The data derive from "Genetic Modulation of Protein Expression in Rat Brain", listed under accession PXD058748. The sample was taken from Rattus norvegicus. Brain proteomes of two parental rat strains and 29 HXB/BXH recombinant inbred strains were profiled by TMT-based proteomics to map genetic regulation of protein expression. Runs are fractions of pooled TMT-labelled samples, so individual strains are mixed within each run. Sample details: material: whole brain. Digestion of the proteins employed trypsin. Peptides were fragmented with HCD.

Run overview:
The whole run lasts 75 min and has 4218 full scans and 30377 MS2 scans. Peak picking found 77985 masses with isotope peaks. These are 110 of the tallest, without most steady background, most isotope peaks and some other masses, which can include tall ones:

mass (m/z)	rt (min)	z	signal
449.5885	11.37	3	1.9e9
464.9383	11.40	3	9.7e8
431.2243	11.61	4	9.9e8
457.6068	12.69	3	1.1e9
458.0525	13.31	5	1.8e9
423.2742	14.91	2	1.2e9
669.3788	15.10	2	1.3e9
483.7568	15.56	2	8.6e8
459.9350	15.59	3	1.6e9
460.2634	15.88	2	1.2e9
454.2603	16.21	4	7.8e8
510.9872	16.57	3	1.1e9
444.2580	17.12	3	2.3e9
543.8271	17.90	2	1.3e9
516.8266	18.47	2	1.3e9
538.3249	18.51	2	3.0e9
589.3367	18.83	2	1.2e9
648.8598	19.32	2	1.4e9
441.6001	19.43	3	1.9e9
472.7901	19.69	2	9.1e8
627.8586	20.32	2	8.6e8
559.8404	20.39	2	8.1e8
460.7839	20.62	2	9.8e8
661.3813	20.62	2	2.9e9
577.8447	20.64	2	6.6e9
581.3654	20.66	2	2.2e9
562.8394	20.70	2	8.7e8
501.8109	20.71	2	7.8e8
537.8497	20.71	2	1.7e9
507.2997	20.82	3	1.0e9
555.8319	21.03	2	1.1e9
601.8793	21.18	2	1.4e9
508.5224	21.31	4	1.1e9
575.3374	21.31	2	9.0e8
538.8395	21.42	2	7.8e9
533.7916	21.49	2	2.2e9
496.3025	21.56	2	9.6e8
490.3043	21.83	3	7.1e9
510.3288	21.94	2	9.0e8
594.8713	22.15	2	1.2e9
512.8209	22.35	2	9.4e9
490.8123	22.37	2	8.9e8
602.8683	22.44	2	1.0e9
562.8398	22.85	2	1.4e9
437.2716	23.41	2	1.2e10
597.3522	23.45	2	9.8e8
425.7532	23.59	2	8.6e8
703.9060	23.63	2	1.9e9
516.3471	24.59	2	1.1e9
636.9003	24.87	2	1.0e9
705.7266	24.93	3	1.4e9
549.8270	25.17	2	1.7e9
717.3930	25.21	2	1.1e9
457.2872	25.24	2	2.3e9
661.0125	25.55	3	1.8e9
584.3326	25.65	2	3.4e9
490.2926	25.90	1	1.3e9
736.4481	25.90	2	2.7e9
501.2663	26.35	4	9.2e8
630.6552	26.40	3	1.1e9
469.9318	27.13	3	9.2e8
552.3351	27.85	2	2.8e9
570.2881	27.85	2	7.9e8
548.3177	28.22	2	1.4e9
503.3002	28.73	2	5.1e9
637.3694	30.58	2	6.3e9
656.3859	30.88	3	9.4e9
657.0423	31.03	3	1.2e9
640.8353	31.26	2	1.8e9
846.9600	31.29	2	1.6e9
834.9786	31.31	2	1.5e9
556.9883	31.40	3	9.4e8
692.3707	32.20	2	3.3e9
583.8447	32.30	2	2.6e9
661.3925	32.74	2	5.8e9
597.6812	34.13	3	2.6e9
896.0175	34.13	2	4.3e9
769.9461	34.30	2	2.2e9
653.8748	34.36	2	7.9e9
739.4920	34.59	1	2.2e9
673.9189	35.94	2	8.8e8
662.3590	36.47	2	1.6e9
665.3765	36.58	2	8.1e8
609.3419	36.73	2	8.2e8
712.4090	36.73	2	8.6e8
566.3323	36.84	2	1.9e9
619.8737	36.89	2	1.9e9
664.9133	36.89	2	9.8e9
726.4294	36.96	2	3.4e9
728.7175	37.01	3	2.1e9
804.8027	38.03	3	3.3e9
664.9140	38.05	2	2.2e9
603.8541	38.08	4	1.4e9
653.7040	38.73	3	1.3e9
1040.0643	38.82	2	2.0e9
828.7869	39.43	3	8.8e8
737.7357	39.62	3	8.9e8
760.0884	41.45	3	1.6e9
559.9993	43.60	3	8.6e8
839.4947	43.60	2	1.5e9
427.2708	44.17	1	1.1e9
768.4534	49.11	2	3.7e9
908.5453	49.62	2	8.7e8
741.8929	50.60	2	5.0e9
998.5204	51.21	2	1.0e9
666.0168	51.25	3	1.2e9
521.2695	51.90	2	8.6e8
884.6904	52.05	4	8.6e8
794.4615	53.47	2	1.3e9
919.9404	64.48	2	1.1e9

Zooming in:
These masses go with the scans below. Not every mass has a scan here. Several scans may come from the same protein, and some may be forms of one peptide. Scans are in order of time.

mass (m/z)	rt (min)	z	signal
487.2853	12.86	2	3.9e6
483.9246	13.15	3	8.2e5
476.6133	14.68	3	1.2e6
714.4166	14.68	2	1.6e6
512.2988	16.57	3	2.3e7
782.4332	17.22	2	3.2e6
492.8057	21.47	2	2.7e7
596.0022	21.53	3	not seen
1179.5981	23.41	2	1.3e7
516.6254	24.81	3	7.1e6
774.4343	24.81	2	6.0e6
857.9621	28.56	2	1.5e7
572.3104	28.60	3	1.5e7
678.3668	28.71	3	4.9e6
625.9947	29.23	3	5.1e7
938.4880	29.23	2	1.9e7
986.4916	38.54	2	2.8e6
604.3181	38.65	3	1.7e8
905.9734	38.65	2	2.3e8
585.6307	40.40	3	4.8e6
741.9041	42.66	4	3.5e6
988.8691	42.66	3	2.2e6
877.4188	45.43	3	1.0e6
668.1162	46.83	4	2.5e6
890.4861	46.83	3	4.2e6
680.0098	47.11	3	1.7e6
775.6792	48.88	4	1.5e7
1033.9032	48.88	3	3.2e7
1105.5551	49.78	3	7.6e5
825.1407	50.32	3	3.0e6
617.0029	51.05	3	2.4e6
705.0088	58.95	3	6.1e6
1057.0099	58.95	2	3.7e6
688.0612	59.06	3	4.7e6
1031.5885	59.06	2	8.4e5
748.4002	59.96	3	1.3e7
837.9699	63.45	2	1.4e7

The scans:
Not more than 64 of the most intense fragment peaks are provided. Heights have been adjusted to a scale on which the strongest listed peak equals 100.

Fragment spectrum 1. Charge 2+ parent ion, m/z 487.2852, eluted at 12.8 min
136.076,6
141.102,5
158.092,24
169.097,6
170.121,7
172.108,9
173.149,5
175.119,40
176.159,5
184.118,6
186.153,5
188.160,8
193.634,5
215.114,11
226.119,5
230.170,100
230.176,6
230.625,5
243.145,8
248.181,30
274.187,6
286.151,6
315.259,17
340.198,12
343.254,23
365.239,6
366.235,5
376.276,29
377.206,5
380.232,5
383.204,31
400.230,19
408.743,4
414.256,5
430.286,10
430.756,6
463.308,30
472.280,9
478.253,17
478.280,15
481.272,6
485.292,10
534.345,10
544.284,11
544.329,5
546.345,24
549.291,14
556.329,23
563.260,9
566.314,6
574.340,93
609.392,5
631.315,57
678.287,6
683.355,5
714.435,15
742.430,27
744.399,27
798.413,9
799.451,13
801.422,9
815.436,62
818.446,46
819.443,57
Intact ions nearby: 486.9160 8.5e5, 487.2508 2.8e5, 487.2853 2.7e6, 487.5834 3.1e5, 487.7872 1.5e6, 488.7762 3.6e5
Ions assigned: 175.119 y1, 400.230 y4, 544.284 y6, 631.315 y7, 343.254 b1, 430.286 b2, 574.340 b4, 742.430 b6, 799.451 b7, 158.092 y1-NH3, 215.114 y2-NH3, 286.151 y3-NH3, 383.204 y4-NH3, 556.329 b4-H2O, 315.259 a1, 546.345 a4, 714.435 a6, 478.280 precursor-H2O^2, 226.119 internal PAG, 230.170 whole tag
Proposed peptide: (tmt)-LSGSPAGR
Confidence: 98%
Protein: Cordon-bleu WH2 repeat protein-like 1 (Cobll1, A0ABK0LX00)

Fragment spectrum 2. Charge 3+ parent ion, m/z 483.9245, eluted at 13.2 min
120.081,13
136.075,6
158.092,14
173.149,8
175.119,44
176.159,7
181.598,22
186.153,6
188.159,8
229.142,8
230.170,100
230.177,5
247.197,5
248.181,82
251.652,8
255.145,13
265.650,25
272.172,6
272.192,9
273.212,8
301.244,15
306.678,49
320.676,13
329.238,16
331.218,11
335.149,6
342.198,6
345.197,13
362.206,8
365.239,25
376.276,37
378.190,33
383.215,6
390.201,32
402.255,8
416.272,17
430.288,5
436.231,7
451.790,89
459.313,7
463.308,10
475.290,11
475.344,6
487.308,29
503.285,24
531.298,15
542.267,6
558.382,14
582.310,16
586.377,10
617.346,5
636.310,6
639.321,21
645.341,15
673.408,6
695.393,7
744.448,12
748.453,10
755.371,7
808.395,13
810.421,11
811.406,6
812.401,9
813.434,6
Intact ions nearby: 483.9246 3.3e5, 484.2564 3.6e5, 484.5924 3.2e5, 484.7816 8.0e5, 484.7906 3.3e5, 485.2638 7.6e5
Ions assigned: 175.119 y1, 383.215 y3, 582.310 y5, 695.393 y6, 810.421 y7, 390.201 b1, 503.285 b2, 320.676 b3^2, 755.371 b4, 378.190 b4^2, 158.092 y1-NH3, 362.206 a1, 475.290 a2, 230.170 whole tag
Proposed peptide: (tmt)-C(cam)LHDIAQAHR
Confidence: 99%
Protein: AKT1 substrate 1 (Proline-rich) (Predicted), isoform CRA_e (Akt1s1_predicted, A6JAT0)

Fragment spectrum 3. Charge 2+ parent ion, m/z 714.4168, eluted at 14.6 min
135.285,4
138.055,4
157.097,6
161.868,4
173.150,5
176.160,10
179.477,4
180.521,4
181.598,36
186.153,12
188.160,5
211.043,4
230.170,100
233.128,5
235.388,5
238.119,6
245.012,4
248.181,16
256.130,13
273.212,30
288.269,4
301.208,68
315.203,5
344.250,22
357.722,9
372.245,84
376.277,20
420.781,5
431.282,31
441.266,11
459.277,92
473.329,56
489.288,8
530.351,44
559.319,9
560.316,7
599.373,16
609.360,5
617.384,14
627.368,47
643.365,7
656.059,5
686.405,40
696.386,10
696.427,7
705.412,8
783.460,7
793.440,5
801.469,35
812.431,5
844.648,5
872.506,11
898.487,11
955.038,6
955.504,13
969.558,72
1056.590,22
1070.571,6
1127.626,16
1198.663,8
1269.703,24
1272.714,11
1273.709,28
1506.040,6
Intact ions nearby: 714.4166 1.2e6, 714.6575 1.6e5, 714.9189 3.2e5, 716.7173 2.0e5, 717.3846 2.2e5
Ions assigned: 376.277 y1, 473.329 y2, 530.351 y3, 617.384 y4, 357.722 y5^2, 801.469 y6, 872.506 y7, 969.558 y8, 1056.590 y9, 1127.626 y10, 301.208 b1, 372.245 b2, 459.277 b3, 627.368 b5, 898.487 b8, 955.504 b9, 599.373 y4-H2O, 696.427 y5-H2O, 783.460 y6-H2O, 441.266 b3-H2O, 609.360 b5-H2O, 696.386 b6-H2O, 793.440 b7-H2O, 273.212 a1, 344.250 a2, 431.282 a3, 705.412 precursor-H2O^2, 238.119 internal ASP-H2O, 256.130 internal ASP, 230.170 whole tag
Proposed peptide: (tmt)-AASPASPSGPK(tmt)
Confidence: 99%
Protein: SH2 domain containing 3C (Predicted) (Sh2d3c, A6JU82)

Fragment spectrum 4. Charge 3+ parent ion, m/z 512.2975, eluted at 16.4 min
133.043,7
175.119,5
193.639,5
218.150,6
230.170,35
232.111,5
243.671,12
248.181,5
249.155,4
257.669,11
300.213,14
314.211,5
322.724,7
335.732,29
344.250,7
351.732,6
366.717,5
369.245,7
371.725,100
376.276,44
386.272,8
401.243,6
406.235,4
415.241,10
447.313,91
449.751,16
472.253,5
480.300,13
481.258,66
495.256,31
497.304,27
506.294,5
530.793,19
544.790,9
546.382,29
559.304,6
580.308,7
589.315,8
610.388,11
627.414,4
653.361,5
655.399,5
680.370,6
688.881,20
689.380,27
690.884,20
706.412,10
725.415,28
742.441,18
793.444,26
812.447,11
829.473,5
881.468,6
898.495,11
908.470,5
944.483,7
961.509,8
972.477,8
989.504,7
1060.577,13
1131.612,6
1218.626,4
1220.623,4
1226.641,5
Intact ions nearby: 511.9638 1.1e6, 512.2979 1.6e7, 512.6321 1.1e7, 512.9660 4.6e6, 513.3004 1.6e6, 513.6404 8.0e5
Ions assigned: 376.276 y1, 447.313 y2, 546.382 y3, 706.412 y4, 793.444 y5, 908.470 y6, 386.272 b1, 193.639 b1^2, 257.669 b2^2, 627.414 b3, 314.211 b3^2, 742.441 b4, 371.725 b4^2, 829.473 b5, 415.241 b5^2, 989.504 b6, 495.256 b6^2, 544.790 b7^2, 580.308 b8^2, 689.380 y4-NH3, 1131.612 y8-H2O, 497.304 b2-NH3, 249.155 b2-NH3^2, 610.388 b3-NH3, 725.415 b4-NH3, 812.447 b5-NH3, 406.235 b5-H2O^2, 972.477 b6-NH3, 961.509 a6, 506.294 precursor-H2O^3, 133.043 immonium C(cam), 230.170 whole tag
Proposed peptide: (tmt)-RQLDSC(cam)VAK(tmt)
Confidence: 99%
Protein: Protein FAM136A (Fam136a, B0BN94)

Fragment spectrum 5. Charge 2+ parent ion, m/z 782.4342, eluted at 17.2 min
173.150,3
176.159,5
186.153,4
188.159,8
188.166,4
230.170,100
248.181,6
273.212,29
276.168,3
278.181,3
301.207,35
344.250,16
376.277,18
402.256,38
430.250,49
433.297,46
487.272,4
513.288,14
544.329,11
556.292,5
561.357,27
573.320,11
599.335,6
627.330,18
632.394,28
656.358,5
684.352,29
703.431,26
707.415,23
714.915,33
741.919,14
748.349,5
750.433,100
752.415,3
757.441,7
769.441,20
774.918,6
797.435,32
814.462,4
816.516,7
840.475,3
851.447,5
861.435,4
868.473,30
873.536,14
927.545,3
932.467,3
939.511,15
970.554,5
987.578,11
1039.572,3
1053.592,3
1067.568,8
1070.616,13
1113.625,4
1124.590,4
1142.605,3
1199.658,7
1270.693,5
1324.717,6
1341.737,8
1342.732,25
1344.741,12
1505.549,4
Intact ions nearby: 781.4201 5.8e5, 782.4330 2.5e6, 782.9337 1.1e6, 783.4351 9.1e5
Ions assigned: 376.277 y1, 433.297 y2, 561.357 y3, 632.394 y4, 703.431 y5, 816.516 y6, 873.536 y7, 987.578 y8, 301.207 b1, 430.250 b2, 748.349 b5, 861.435 b6, 932.467 b7, 544.329 y3-NH3, 970.554 y8-NH3, 1070.616 y9-CH4SO, 1199.658 y10-CH4SO, 513.288 b3-CH4SO, 627.330 b4-CH4SO, 684.352 b5-CH4SO, 797.435 b6-CH4SO, 868.473 b7-CH4SO, 939.511 b8-CH4SO, 1067.568 b9-CH4SO, 1124.590 b10-CH4SO, 273.212 a1, 402.256 a2, 750.433 precursor-CH4SO^2, 230.170 whole tag
Proposed peptide: (tmt)-AEM(ox)NGLAAQGK(tmt)
Confidence: 99%
Protein: Fructose-bisphosphate aldolase C (Aldoc, P09117)

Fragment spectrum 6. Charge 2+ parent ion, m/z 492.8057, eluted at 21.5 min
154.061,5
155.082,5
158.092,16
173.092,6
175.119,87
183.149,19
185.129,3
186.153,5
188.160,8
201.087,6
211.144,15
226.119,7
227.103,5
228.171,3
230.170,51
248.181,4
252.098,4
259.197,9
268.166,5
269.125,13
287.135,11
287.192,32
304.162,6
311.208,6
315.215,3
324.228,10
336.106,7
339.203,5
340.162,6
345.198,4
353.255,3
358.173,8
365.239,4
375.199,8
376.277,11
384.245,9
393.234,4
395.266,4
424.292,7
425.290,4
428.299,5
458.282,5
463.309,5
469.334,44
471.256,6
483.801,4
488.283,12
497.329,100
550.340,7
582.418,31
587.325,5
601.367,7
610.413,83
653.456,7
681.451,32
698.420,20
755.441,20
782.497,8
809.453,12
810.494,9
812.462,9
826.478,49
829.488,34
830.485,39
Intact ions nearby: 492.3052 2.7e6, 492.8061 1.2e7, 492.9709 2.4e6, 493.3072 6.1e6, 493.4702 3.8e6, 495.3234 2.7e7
Ions assigned: 175.119 y1, 304.162 y2, 375.199 y3, 488.283 y4, 601.367 y5, 698.420 y6, 287.192 b1, 384.245 b2, 497.329 b3, 610.413 b4, 681.451 b5, 810.494 b6, 158.092 y1-NH3, 287.135 y2-NH3, 358.173 y3-NH3, 471.256 y4-NH3, 259.197 a1, 469.334 a3, 582.418 a4, 653.456 a5, 782.497 a6, 483.801 precursor-H2O^2, 173.092 internal AE-CO, 183.149 internal PL-CO, 185.129 internal LA, 201.087 internal AE, 211.144 internal PL, 324.228 internal PLL, 395.266 internal PLLA, 230.170 whole tag
Proposed peptide: (tmt)-GPLLAER
Confidence: 99%
Protein: Ubiquitin carboxyl-terminal hydrolase CYLD (Cyld, Q66H62)

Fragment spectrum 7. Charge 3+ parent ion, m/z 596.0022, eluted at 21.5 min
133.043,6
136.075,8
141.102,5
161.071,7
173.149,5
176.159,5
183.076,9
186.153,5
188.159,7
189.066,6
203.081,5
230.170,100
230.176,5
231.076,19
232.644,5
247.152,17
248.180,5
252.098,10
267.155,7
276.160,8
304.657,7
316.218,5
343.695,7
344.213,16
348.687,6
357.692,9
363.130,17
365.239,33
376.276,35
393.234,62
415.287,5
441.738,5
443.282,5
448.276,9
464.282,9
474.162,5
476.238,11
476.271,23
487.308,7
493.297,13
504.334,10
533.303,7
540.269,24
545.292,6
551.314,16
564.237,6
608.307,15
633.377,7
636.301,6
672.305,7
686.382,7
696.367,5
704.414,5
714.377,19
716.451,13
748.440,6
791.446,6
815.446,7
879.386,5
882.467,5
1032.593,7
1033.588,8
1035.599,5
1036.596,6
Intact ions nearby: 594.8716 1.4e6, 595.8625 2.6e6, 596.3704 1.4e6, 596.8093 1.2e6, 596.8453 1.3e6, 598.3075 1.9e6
Ions assigned: 376.276 y1, 504.334 y2, 633.377 y3, 704.414 y4, 791.446 y5, 464.282 b2, 232.644 b2^2, 551.314 b3, 276.160 b3^2, 714.377 b4, 357.692 b4^2, 882.467 b6, 441.738 b6^2, 487.308 y2-NH3, 533.303 b3-H2O, 267.155 b3-H2O^2, 696.367 b4-H2O, 348.687 b4-H2O^2, 686.382 a4, 136.075 immonium Y, 230.170 whole tag
Proposed peptide: (tmt)-PHSYPALSAEQK(tmt)
Confidence: 99%
Protein: Fructose-bisphosphate aldolase C (Aldoc, P09117)

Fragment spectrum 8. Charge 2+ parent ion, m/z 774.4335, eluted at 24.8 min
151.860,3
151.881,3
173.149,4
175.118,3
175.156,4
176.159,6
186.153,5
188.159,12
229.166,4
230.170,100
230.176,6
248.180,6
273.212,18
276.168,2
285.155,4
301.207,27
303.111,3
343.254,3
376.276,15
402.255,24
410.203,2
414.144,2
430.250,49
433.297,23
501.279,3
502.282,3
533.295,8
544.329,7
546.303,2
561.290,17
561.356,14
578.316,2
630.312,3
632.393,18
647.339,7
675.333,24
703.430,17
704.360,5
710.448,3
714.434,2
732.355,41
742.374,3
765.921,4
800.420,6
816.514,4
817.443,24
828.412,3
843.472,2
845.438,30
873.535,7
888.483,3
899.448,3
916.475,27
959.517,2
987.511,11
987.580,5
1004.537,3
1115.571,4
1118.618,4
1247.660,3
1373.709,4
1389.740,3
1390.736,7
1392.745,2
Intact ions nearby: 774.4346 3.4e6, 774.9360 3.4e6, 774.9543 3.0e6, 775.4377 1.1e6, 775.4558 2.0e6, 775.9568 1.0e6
Against scan 5, the neutral mass is about 16.00 Da lighter. Shared peaks include scan 5's y1, y2, y3, y4, y5, y6, y7 and y8. Moved by the same mass: scan 5's b5 to 732.355, b6 to 845.438, b7 to 916.475.
Ions assigned: 376.276 y1, 433.297 y2, 561.356 y3, 632.393 y4, 703.430 y5, 816.514 y6, 873.535 y7, 987.580 y8, 1118.618 y9, 1247.660 y10, 301.207 b1, 430.250 b2, 561.290 b3, 675.333 b4, 732.355 b5, 845.438 b6, 916.475 b7, 987.511 b8, 1115.571 b9, 544.329 y3-NH3, 828.412 b6-NH3, 899.448 b7-NH3, 273.212 a1, 402.255 a2, 533.295 a3, 647.339 a4, 704.360 a5, 817.443 a6, 888.483 a7, 959.517 a8, 765.921 precursor-NH3^2, 285.155 internal NGL, 303.111 internal MNG, 230.170 whole tag
Proposed peptide: (tmt)-AEMNGLAAQGK(tmt)
Confidence: 99%
Protein: Fructose-bisphosphate aldolase C (Aldoc, P09117)

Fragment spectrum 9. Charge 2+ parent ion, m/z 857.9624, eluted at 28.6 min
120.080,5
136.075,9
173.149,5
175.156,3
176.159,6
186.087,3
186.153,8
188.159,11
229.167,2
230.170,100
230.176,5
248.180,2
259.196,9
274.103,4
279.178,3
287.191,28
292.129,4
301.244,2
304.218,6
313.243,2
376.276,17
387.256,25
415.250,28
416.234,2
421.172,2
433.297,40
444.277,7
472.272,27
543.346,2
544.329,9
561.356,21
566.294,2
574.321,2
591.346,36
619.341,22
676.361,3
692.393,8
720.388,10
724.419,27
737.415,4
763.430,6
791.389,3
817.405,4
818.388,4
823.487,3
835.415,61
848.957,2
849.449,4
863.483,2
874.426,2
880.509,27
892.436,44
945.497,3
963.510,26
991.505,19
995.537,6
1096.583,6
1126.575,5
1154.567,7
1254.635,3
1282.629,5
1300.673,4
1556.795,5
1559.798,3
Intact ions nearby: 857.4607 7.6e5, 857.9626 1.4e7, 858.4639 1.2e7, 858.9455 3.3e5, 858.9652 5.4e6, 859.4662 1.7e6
Ions assigned: 376.276 y1, 433.297 y2, 561.356 y3, 724.419 y4, 823.487 y5, 880.509 y6, 995.537 y7, 1096.583 y8, 1300.673 y10, 287.191 b1, 415.250 b2, 472.272 b3, 619.341 b4, 720.388 b5, 835.415 b6, 892.436 b7, 991.505 b8, 1154.567 b9, 1282.629 b10, 543.346 y3-H2O, 544.329 y3-NH3, 863.483 y6-NH3, 817.405 b6-H2O, 818.388 b6-NH3, 874.426 b7-H2O, 259.196 a1, 387.256 a2, 444.277 a3, 591.346 a4, 692.393 a5, 963.510 a8, 1126.575 a9, 1254.635 a10, 848.957 precursor-H2O^2, 849.449 precursor-NH3^2, 186.087 internal QG, 274.103 internal TDG, 292.129 internal YQ, 421.172 internal GFTD, 120.080 immonium F, 136.075 immonium Y, 230.170 whole tag
Proposed peptide: (tmt)-GQGFTDGVYQGK(tmt)
Confidence: 99%
Protein: Ubiquitin carboxyl-terminal hydrolase CYLD (Cyld, Q66H62)

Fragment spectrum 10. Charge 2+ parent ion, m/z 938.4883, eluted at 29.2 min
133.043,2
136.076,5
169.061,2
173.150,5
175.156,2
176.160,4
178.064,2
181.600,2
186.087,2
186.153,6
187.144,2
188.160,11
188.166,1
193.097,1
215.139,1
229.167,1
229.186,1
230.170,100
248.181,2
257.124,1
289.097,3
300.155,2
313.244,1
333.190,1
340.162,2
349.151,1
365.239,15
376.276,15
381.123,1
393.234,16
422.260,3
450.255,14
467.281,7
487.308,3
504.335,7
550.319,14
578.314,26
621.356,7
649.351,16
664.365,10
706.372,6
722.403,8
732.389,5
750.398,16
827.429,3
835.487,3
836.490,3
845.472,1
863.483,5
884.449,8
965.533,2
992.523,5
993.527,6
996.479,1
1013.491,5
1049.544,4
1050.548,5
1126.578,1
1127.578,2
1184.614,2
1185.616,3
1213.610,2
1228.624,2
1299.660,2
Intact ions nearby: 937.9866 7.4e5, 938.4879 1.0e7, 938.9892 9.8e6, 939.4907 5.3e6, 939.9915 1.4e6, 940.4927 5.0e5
Ions assigned: 376.276 y1, 504.335 y2, 664.365 y3, 827.429 y4, 884.449 y5, 1013.491 y6, 1126.578 y7, 393.234 b1, 450.255 b2, 578.314 b3, 649.351 b4, 750.398 b5, 863.483 b6, 992.523 b7, 1049.544 b8, 487.308 y2-NH3, 732.389 b5-H2O, 845.472 b6-H2O, 365.239 a1, 422.260 a2, 550.319 a3, 621.356 a4, 722.403 a5, 835.487 a6, 186.087 internal GQ, 187.144 internal TI-CO, 215.139 internal TI, 257.124 internal GQA, 289.097 internal C(cam)Q, 300.155 internal IEG, 381.123 internal GYC(cam), 133.043 immonium C(cam), 136.076 immonium Y, 230.170 whole tag, 836.490 a6 iso1, 993.527 b7 iso1, 1050.548 b8 iso1
Proposed peptide: (tmt)-YGQATIEGYC(cam)QK(tmt)
Confidence: 99%
Protein: Phosphoacetylglucosamine mutase (Pgm3, A6I1U8)

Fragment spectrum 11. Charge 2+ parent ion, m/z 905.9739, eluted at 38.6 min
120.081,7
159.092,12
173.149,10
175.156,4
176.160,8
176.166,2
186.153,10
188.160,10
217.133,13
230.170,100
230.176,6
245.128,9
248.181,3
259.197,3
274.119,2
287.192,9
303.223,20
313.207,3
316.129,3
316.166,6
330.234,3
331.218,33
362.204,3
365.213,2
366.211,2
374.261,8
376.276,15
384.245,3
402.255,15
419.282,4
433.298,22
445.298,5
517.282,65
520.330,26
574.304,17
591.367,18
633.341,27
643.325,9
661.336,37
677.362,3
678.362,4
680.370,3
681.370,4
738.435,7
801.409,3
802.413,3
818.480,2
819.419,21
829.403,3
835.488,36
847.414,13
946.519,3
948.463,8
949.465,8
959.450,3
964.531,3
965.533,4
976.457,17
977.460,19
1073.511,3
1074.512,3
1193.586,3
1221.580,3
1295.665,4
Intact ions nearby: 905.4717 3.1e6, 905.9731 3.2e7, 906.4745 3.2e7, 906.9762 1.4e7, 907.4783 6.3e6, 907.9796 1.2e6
Ions assigned: 376.276 y1, 433.298 y2, 520.330 y3, 591.367 y4, 738.435 y5, 835.488 y6, 964.531 y7, 331.218 b1, 402.255 b2, 517.282 b3, 574.304 b4, 661.336 b5, 847.414 b6, 976.457 b7, 1073.511 b8, 946.519 y7-H2O, 384.245 b2-H2O, 643.325 b5-H2O, 829.403 b6-H2O, 303.223 a1, 374.261 a2, 633.341 a5, 819.419 a6, 948.463 a7, 217.133 internal PF-CO, 245.128 internal PF, 274.119 internal SW, 316.129 internal WE, 316.166 internal PFA, 120.081 immonium F, 159.092 immonium W, 230.170 whole tag, 949.465 a7 iso1, 977.460 b7 iso1, 1074.512 b8 iso1
Proposed peptide: (tmt)-TADGSWEPFASGK(tmt)
Confidence: 99%
Protein: Transthyretin (Ttr, P02767)

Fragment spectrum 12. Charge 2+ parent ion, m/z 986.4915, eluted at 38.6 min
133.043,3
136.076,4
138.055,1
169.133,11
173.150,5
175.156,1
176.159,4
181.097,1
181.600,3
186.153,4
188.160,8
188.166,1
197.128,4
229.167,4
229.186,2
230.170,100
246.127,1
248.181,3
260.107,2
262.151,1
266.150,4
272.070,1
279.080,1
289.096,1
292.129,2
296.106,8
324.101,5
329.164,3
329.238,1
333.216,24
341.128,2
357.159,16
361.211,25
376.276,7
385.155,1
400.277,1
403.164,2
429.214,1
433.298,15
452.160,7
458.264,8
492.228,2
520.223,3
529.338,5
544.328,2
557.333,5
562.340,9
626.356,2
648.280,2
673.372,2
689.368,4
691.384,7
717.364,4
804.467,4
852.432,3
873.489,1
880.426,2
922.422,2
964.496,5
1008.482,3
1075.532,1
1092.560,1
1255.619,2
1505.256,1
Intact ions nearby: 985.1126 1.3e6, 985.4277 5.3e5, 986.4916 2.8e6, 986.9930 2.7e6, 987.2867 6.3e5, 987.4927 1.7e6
Ions assigned: 376.276 y1, 433.298 y2, 562.340 y3, 691.384 y4, 804.467 y5, 964.496 y6, 1092.560 y7, 1255.619 y8, 361.211 b1, 458.264 b2, 557.333 b3, 717.364 b4, 880.426 b5, 1008.482 b6, 544.328 y3-H2O, 673.372 y4-H2O, 1075.532 y7-NH3, 333.216 a1, 529.338 a3, 689.368 a4, 852.432 a5, 357.159 internal PVC(cam), 385.155 internal C(cam)LE-H2O, 403.164 internal C(cam)LE, 452.160 internal C(cam)YQ, 520.223 internal PVC(cam)Y, 648.280 internal PVC(cam)YQ, 133.043 immonium C(cam), 136.076 immonium Y, 230.170 whole tag
Proposed peptide: (tmt)-MPVC(cam)YQC(cam)LEEGK(tmt)
Confidence: 99%
Protein: E3 ubiquitin-protein ligase TRIM9 (Trim9, Q91ZY8)

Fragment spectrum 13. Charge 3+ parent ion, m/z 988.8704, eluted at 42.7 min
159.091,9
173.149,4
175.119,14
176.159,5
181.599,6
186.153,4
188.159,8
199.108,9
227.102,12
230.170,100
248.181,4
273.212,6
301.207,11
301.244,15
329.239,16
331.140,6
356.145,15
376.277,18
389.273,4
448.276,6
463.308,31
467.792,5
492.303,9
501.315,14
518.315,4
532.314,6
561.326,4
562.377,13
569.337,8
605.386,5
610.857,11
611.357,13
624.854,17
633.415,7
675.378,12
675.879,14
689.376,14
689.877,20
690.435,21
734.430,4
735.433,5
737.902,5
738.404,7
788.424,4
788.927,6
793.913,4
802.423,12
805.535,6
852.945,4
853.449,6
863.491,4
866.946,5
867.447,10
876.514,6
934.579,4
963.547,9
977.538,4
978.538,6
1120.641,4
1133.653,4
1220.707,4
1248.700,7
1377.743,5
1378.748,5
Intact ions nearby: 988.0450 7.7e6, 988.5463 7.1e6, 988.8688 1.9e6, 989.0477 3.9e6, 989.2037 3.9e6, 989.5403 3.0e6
Ions assigned: 376.277 y1, 463.308 y2, 562.377 y3, 633.415 y4, 690.435 y5, 876.514 y6, 963.547 y7, 1133.653 y9, 301.207 b1, 448.276 b2, 805.535 b3, 934.579 b4, 467.792 b4^2, 532.314 b5^2, 1120.641 b6, 1248.700 b7, 624.854 b7^2, 1377.743 b8, 689.376 b8^2, 737.902 b9^2, 802.423 b10^2, 866.946 b11^2, 793.913 b10-NH3^2, 273.212 a1, 1220.707 a7, 331.140 internal SWG, 356.145 internal EPE, 159.091 immonium W, 230.170 whole tag, 689.877 b8^2 iso1, 738.404 b9^2 iso1, 867.447 b11^2 iso1, 1378.748 b8 iso1
Proposed peptide: (tmt)-AFK(tmt)EEGQEPEEVGISWGAVSK(tmt)
Confidence: 99%
Protein: Scaffold attachment factor B2 (Safb2, A0A8I6AJV7)

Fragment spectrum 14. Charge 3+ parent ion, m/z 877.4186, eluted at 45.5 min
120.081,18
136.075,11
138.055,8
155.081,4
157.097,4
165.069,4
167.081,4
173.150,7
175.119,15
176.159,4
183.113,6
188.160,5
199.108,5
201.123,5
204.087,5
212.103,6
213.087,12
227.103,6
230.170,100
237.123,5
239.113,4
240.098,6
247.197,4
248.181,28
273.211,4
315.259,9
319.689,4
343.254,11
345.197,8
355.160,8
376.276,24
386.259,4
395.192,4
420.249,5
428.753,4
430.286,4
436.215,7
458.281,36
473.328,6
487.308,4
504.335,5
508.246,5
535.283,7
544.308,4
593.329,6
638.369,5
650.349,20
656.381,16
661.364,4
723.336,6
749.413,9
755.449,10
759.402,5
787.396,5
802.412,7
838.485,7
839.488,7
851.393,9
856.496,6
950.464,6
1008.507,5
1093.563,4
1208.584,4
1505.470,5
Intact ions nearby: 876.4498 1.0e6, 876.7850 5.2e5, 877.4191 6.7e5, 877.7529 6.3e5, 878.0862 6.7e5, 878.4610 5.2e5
Ions assigned: 175.119 y1, 436.215 y4, 535.283 y5, 749.413 y7, 1008.507 y9, 1208.584 y11, 508.246 b2, 723.336 b4, 851.393 b5, 950.464 b6, 787.396 b5-CH4SO, 230.170 whole tag
Proposed peptide: (tmt)-M(ox)MSQQVQQSEEAMQTLVSSSR
Confidence: 65%
Other possibilities: (tmt)-MM(ox)SQQVQQSEEAMQTLVSSSR (confidence 25%)
The site of the modification is ambiguous.
Protein: Vesicle transport protein SEC20 (Bnip1, Q8VHI8)

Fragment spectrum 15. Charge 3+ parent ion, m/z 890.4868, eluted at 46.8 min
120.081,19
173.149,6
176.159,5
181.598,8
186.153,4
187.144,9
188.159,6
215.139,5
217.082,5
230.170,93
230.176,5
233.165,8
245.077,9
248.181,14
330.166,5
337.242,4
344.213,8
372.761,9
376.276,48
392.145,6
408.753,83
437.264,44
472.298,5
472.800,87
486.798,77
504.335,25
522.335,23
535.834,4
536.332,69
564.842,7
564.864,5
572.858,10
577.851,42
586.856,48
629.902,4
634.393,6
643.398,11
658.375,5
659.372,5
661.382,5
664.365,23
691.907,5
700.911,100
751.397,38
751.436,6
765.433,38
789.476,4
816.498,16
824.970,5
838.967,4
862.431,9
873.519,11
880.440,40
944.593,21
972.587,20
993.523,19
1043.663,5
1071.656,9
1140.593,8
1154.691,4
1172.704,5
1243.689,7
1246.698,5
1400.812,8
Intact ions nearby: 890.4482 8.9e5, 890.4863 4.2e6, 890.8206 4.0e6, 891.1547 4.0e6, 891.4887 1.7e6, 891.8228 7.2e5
Ions assigned: 376.276 y1, 504.335 y2, 664.365 y3, 751.397 y4, 880.440 y5, 993.523 y6, 1140.593 y7, 344.213 b1, 816.498 b3, 408.753 b3^2, 873.519 b4, 437.264 b4^2, 972.587 b5, 486.798 b5^2, 1071.656 b6, 536.332 b6^2, 1172.704 b7, 586.856 b7^2, 643.398 b8^2, 1400.812 b9, 700.911 b9^2, 765.433 b10^2, 838.967 b11^2, 862.431 y5-H2O, 1154.691 b7-H2O, 577.851 b7-H2O^2, 634.393 b8-H2O^2, 691.907 b9-H2O^2, 944.593 a5, 1043.663 a6, 187.144 internal TI-CO, 215.139 internal TI, 217.082 internal ES, 245.077 internal DE, 330.166 internal TID, 392.145 internal DEF, 120.081 immonium F, 230.170 whole tag
Proposed peptide: (tmt)-NK(tmt)DGVVTIDEFIESC(cam)QK(tmt)
Confidence: 99%
Protein: Kv channel-interacting protein 4 (Kcnip4, Q99MG9)

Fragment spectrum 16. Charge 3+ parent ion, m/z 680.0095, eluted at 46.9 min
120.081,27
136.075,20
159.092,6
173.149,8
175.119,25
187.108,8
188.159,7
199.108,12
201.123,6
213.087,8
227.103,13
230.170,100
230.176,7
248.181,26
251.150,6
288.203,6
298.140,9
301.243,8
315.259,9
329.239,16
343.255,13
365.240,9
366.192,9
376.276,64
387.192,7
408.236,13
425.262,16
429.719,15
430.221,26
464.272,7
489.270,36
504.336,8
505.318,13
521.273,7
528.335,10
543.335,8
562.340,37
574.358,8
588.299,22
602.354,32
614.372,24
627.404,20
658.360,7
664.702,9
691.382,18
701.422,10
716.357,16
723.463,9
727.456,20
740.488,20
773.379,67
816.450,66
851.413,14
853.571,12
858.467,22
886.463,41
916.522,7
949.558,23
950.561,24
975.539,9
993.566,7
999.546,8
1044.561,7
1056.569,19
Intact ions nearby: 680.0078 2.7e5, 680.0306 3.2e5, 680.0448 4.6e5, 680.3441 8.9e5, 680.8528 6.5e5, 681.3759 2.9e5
Ions assigned: 376.276 y1, 505.318 y2, 562.340 y3, 691.382 y4, 851.413 y5, 588.299 b3, 716.357 b4, 773.379 b5, 886.463 b6, 999.546 b7, 1056.569 b8, 858.467 a6, 159.092 immonium W, 230.170 whole tag
Proposed peptide: (tmt)-GWDQGLLGMC(cam)EGEK(tmt)
Confidence: 99%
Protein: peptidylprolyl isomerase (Fkbp2, D3ZZR9)

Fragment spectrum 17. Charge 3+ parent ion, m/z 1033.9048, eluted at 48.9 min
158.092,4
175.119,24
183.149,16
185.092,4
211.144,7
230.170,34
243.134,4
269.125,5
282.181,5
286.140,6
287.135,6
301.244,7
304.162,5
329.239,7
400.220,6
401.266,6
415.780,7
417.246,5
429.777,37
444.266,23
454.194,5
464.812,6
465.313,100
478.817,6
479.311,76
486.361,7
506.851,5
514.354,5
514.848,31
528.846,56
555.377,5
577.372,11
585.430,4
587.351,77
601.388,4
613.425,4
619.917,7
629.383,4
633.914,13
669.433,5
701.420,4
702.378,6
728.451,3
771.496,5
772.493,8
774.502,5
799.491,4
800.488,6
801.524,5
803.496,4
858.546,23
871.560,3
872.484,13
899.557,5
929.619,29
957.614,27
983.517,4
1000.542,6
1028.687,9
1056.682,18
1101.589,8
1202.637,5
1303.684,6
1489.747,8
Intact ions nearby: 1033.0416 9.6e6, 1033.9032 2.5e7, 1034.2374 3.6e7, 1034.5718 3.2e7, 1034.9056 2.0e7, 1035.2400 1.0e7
Ions assigned: 175.119 y1, 304.162 y2, 417.246 y3, 587.351 y5, 702.378 y6, 872.484 y8, 1000.542 y9, 1101.589 y10, 1202.637 y11, 1303.684 y12, 1489.747 y14, 329.239 b1, 444.266 b2, 801.524 b3, 401.266 b3^2, 858.546 b4, 429.777 b4^2, 957.614 b5, 479.311 b5^2, 1056.682 b6, 528.846 b6^2, 577.372 b7^2, 633.914 b8^2, 669.433 b9^2, 158.092 y1-NH3, 287.135 y2-NH3, 400.220 y3-NH3, 983.517 y9-NH3, 301.244 a1, 929.619 a5, 1028.687 a6, 183.149 internal PL-CO, 211.144 internal PL, 243.134 internal LE, 282.181 internal PLA, 286.140 internal GLD, 514.354 internal K(tmt)GV, 613.425 internal K(tmt)GVV, 629.383 internal DK(tmt)GV, 230.170 whole tag
Proposed peptide: (tmt)-VDK(tmt)GVVPLAGTDGETTTQGLDGLLER
Confidence: 99%
Protein: Fructose-bisphosphate aldolase C (Aldoc, P09117)

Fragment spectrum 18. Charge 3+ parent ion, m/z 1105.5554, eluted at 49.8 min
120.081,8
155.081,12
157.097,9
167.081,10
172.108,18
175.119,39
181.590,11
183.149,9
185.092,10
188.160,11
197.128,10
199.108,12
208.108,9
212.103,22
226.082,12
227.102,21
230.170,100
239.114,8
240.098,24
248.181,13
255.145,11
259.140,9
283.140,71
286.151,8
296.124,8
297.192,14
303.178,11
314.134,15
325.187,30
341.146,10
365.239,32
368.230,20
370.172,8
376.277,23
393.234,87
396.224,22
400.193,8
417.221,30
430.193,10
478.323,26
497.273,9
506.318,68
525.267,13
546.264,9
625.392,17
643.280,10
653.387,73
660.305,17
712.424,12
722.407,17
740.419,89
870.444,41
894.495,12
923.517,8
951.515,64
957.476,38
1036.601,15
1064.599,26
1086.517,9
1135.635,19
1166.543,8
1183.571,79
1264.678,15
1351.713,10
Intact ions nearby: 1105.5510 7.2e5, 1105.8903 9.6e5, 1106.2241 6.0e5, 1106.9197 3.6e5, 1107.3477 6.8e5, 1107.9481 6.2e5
Ions assigned: 175.119 y1, 303.178 y2, 417.221 y3, 546.264 y4, 660.305 y5, 870.444 y7, 957.476 y8, 1086.517 y9, 1183.571 y10, 393.234 b1, 506.318 b2, 653.387 b3, 740.419 b4, 894.495 b6, 951.515 b7, 1064.599 b8, 1135.635 b9, 1264.678 b10, 1351.713 b11, 286.151 y2-NH3, 400.193 y3-NH3, 643.280 y5-NH3, 1166.543 y10-NH3, 722.407 b4-H2O, 365.239 a1, 478.323 a2, 625.392 a3, 712.424 a4, 923.517 a7, 1036.601 a8, 155.081 internal PG, 157.097 internal SP-CO, 167.081 internal SP-H2O, 185.092 internal SP, 199.108 internal PE-CO, 212.103 internal PGG, 227.102 internal PE, 283.140 internal PGQ, 296.124 internal ESP-H2O, 314.134 internal ESP, 325.187 internal PLN, 370.172 internal SPGQ, 396.224 internal PGQL, 525.267 internal PGQLE, 120.081 immonium F, 230.170 whole tag
Proposed peptide: (tmt)-YIFSPGGLAESPGQLEQQPESPLNENQR
Confidence: 99%
Protein: Tyrosine-protein kinase receptor TYRO3 (Tyro3, P55146)

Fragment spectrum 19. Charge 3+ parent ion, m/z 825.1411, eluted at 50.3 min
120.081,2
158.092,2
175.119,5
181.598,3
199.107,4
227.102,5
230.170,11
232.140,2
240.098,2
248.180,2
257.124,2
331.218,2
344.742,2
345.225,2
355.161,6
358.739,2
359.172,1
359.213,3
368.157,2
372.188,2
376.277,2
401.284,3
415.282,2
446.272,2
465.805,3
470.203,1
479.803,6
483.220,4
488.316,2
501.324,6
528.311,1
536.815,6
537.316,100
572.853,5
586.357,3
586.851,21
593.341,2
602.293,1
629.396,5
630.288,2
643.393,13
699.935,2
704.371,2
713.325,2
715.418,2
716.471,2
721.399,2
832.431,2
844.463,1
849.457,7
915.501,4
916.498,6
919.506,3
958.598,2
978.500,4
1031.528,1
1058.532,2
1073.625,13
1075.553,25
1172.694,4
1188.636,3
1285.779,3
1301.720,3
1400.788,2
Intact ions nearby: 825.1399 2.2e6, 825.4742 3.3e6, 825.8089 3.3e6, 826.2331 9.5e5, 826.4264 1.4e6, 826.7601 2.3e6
Ions assigned: 175.119 y1, 232.140 y2, 345.225 y3, 446.272 y4, 593.341 y5, 721.399 y6, 849.457 y7, 978.500 y8, 1075.553 y9, 1188.636 y10, 1301.720 y11, 1400.788 y12, 359.213 b1, 716.471 b2, 358.739 b2^2, 415.282 b3^2, 958.598 b4, 479.803 b4^2, 1073.625 b5, 537.316 b5^2, 1172.694 b6, 586.851 b6^2, 1285.779 b7, 643.393 b7^2, 699.935 b8^2, 158.092 y1-NH3, 704.371 y6-NH3, 832.431 y7-NH3, 1058.532 y9-NH3, 528.311 b5-H2O^2, 331.218 a1, 199.107 internal PE-CO, 227.102 internal PE, 257.124 internal QQ, 355.161 internal PEQ, 483.220 internal PEQQ, 630.288 internal PEQQF, 715.418 internal K(tmt)LED, 120.081 immonium F, 230.170 whole tag
Proposed peptide: (tmt)-EK(tmt)LEDVLIPEQQFTLGR
Confidence: 99%
Protein: Tyrosine-protein kinase receptor TYRO3 (Tyro3, P55146)

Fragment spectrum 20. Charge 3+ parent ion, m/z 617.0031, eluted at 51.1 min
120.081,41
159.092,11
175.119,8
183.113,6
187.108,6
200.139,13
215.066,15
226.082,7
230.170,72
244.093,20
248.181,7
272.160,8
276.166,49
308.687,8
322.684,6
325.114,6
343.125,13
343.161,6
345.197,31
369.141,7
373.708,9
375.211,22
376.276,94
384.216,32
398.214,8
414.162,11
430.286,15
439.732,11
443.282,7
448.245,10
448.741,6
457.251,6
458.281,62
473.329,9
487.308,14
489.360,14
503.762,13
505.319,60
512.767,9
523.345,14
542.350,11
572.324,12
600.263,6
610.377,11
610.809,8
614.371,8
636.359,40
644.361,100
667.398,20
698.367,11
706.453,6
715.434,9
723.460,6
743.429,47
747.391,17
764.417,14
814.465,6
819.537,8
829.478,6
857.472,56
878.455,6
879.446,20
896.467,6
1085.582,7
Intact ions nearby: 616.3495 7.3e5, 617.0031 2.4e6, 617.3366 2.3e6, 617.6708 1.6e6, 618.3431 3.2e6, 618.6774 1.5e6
Ions assigned: 376.276 y1, 505.319 y2, 636.359 y3, 764.417 y4, 879.446 y5, 345.197 b1, 458.281 b2, 644.361 b3, 743.429 b4, 857.472 b5, 1085.582 b7, 487.308 y2-H2O, 747.391 y4-NH3, 373.708 y4-H2O^2, 430.286 a2, 715.434 a4, 829.478 a5, 244.093 internal DQ, 343.161 internal NID, 159.092 immonium W, 230.170 whole tag
Proposed peptide: (tmt)-DLWVNIDQMEK(tmt)
Confidence: 99%
Protein: Plexin domain containing 2 (Plxdc2, A0ABK0LUU7)

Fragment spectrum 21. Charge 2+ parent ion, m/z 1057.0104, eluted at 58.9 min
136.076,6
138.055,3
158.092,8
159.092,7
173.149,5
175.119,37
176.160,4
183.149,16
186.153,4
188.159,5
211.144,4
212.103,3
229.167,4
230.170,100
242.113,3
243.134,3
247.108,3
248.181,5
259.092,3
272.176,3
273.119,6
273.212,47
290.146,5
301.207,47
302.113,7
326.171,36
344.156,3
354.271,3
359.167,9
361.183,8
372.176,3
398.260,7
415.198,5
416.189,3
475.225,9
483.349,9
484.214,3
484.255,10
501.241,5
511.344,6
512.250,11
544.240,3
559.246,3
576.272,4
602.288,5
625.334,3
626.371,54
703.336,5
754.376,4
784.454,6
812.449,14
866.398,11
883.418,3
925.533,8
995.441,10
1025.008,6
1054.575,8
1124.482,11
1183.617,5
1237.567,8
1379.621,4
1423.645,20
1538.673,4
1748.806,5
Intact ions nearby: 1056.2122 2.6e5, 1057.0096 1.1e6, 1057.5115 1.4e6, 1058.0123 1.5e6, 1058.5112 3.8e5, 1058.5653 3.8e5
Ions assigned: 175.119 y1, 290.146 y2, 361.183 y3, 301.207 b1, 398.260 b2, 511.344 b3, 626.371 b4, 812.449 b5, 925.533 b6, 1054.575 b7, 1183.617 b8, 158.092 y1-NH3, 273.119 y2-NH3, 344.156 y3-NH3, 501.241 y5-CH4SO, 602.288 y6-CH4SO, 703.336 y7-CH4SO, 866.398 y8-CH4SO, 995.441 y9-CH4SO, 1124.482 y10-CH4SO, 1237.567 y11-CH4SO, 1423.645 y12-CH4SO, 1538.673 y13-CH4SO, 1748.806 y15-CH4SO, 273.212 a1, 483.349 a3, 784.454 a5, 1025.008 precursor-CH4SO^2, 183.149 internal PI-CO, 211.144 internal PI, 243.134 internal IE, 259.092 internal EE, 302.113 internal DW, 326.171 internal PID, 372.176 internal IEE, 415.198 internal IDW, 512.250 internal PIDW, 544.240 internal DWIE, 625.334 internal PIDWI, 754.376 internal PIDWIE, 136.076 immonium Y, 159.092 immonium W, 230.170 whole tag
Proposed peptide: (tmt)-APIDWIEEYTTGM(ox)ADR
Confidence: 99%
Protein: Alpha-1,3/1,6-mannosyltransferase ALG2 (Alg2, A6KJG8)

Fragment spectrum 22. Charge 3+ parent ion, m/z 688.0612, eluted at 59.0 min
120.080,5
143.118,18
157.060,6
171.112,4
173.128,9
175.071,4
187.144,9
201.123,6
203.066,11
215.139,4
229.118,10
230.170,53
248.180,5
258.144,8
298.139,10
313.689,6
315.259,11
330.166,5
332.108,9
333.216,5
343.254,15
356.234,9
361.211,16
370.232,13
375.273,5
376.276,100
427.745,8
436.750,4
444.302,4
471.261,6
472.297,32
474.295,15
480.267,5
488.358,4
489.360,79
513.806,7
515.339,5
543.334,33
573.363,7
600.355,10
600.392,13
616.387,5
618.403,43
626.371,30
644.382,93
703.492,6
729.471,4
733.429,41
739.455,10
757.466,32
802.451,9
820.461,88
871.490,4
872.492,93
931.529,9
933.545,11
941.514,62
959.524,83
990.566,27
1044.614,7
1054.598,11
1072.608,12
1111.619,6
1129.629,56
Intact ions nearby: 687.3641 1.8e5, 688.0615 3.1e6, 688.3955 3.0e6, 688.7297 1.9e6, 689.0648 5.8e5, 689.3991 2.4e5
Ions assigned: 376.276 y1, 489.360 y2, 618.403 y3, 733.429 y4, 820.461 y5, 933.545 y6, 990.566 y7, 343.254 b1, 472.297 b2, 543.334 b3, 644.382 b4, 757.466 b5, 872.492 b6, 959.524 b7, 1072.608 b8, 1129.629 b9, 600.392 y3-H2O, 802.451 y5-H2O, 626.371 b4-H2O, 739.455 b5-H2O, 941.514 b7-H2O, 1054.598 b8-H2O, 1111.619 b9-H2O, 315.259 a1, 444.302 a2, 515.339 a3, 616.387 a4, 729.471 a5, 931.529 a7, 1044.614 a8, 143.118 internal LG-CO, 171.112 internal LG, 173.128 internal SL-CO, 175.071 internal DS-CO, 187.144 internal TL-CO, 201.123 internal SL, 203.066 internal DS, 215.139 internal TL, 229.118 internal LD, 258.144 internal SLG, 330.166 internal TLD, 332.108 internal SDE, 230.170 whole tag
Proposed peptide: (tmt)-IEATLDSLGISDELK(tmt)
Confidence: 99%
Protein: Tyrosine-protein kinase receptor TYRO3 (Tyro3, P55146)

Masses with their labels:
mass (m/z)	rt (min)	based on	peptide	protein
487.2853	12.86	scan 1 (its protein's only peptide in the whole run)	(tmt)-LSGSPAGR	Cobll1 (rests on one peptide)
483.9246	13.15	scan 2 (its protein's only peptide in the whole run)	(tmt)-C(cam)LHDIAQAHR	AKT1 substrate 1 (Proline-rich) (Predicted), isoform CRA_e (A6JAT0) (rests on one peptide)
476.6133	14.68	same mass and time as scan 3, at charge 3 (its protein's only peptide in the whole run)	(tmt)-AASPASPSGPK(tmt)	Sh2d3c (rests on one peptide)
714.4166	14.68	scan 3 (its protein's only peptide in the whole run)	(tmt)-AASPASPSGPK(tmt)	Sh2d3c (rests on one peptide)
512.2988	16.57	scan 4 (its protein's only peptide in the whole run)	(tmt)-RQLDSC(cam)VAK(tmt)	Fam136a (rests on one peptide)
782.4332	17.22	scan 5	(tmt)-AEM(ox)NGLAAQGK(tmt)	Aldoc
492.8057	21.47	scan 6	(tmt)-GPLLAER	Cyld
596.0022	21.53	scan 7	(tmt)-PHSYPALSAEQK(tmt)	Aldoc
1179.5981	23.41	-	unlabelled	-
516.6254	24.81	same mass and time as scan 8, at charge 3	(tmt)-AEMNGLAAQGK(tmt)	Aldoc
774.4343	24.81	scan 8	(tmt)-AEMNGLAAQGK(tmt)	Aldoc
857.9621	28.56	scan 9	(tmt)-GQGFTDGVYQGK(tmt)	Cyld
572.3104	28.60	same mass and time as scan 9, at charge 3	(tmt)-GQGFTDGVYQGK(tmt)	Cyld
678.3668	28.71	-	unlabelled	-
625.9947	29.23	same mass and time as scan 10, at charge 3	(tmt)-YGQATIEGYC(cam)QK(tmt)	Pgm3
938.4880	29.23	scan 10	(tmt)-YGQATIEGYC(cam)QK(tmt)	Pgm3
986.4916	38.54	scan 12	(tmt)-MPVC(cam)YQC(cam)LEEGK(tmt)	Trim9
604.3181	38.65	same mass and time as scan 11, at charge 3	(tmt)-TADGSWEPFASGK(tmt)	Ttr
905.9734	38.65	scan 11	(tmt)-TADGSWEPFASGK(tmt)	Ttr
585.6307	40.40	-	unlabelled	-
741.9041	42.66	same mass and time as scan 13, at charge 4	(tmt)-AFK(tmt)EEGQEPEEVGISWGAVSK(tmt)	Safb2
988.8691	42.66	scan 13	(tmt)-AFK(tmt)EEGQEPEEVGISWGAVSK(tmt)	Safb2
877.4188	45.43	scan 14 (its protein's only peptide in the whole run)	(tmt)-M(ox)MSQQVQQSEEAMQTLVSSSR (site uncertain)	Bnip1 (rests on one peptide)
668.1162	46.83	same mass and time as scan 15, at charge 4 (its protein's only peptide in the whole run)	(tmt)-NK(tmt)DGVVTIDEFIESC(cam)QK(tmt)	Kcnip4 (rests on one peptide)
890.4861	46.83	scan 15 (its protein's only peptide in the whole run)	(tmt)-NK(tmt)DGVVTIDEFIESC(cam)QK(tmt)	Kcnip4 (rests on one peptide)
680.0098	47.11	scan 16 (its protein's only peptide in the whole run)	(tmt)-GWDQGLLGMC(cam)EGEK(tmt)	Fkbp2 (rests on one peptide)
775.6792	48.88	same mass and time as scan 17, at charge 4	(tmt)-VDK(tmt)GVVPLAGTDGETTTQGLDGLLER	Aldoc
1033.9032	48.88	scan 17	(tmt)-VDK(tmt)GVVPLAGTDGETTTQGLDGLLER	Aldoc
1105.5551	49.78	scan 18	(tmt)-YIFSPGGLAESPGQLEQQPESPLNENQR	Tyro3
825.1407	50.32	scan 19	(tmt)-EK(tmt)LEDVLIPEQQFTLGR	Tyro3
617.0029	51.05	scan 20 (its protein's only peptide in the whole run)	(tmt)-DLWVNIDQMEK(tmt)	Plxdc2 (rests on one peptide)
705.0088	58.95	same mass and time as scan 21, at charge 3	(tmt)-APIDWIEEYTTGM(ox)ADR	Alg2
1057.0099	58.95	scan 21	(tmt)-APIDWIEEYTTGM(ox)ADR	Alg2
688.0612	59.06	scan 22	(tmt)-IEATLDSLGISDELK(tmt)	Tyro3
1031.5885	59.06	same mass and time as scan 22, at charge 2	(tmt)-IEATLDSLGISDELK(tmt)	Tyro3
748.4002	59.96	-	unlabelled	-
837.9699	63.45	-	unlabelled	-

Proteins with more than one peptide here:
- Scans 5, 7, 8 and 17: 3 peptides of Fructose-bisphosphate aldolase C (Aldoc, P09117). These scans cover residues 2-13, 109-134 and 332-342 of its 363 residues.
- Scans 6 and 9: 2 peptides of Ubiquitin carboxyl-terminal hydrolase CYLD (Cyld, Q66H62). These scans cover residues 150-156 and 173-184 of its 953 residues.
- Scans 18, 19 and 22: 3 peptides of Tyrosine-protein kinase receptor TYRO3 (Tyro3, P55146). These scans cover residues 481-512 and 839-866 of its 880 residues.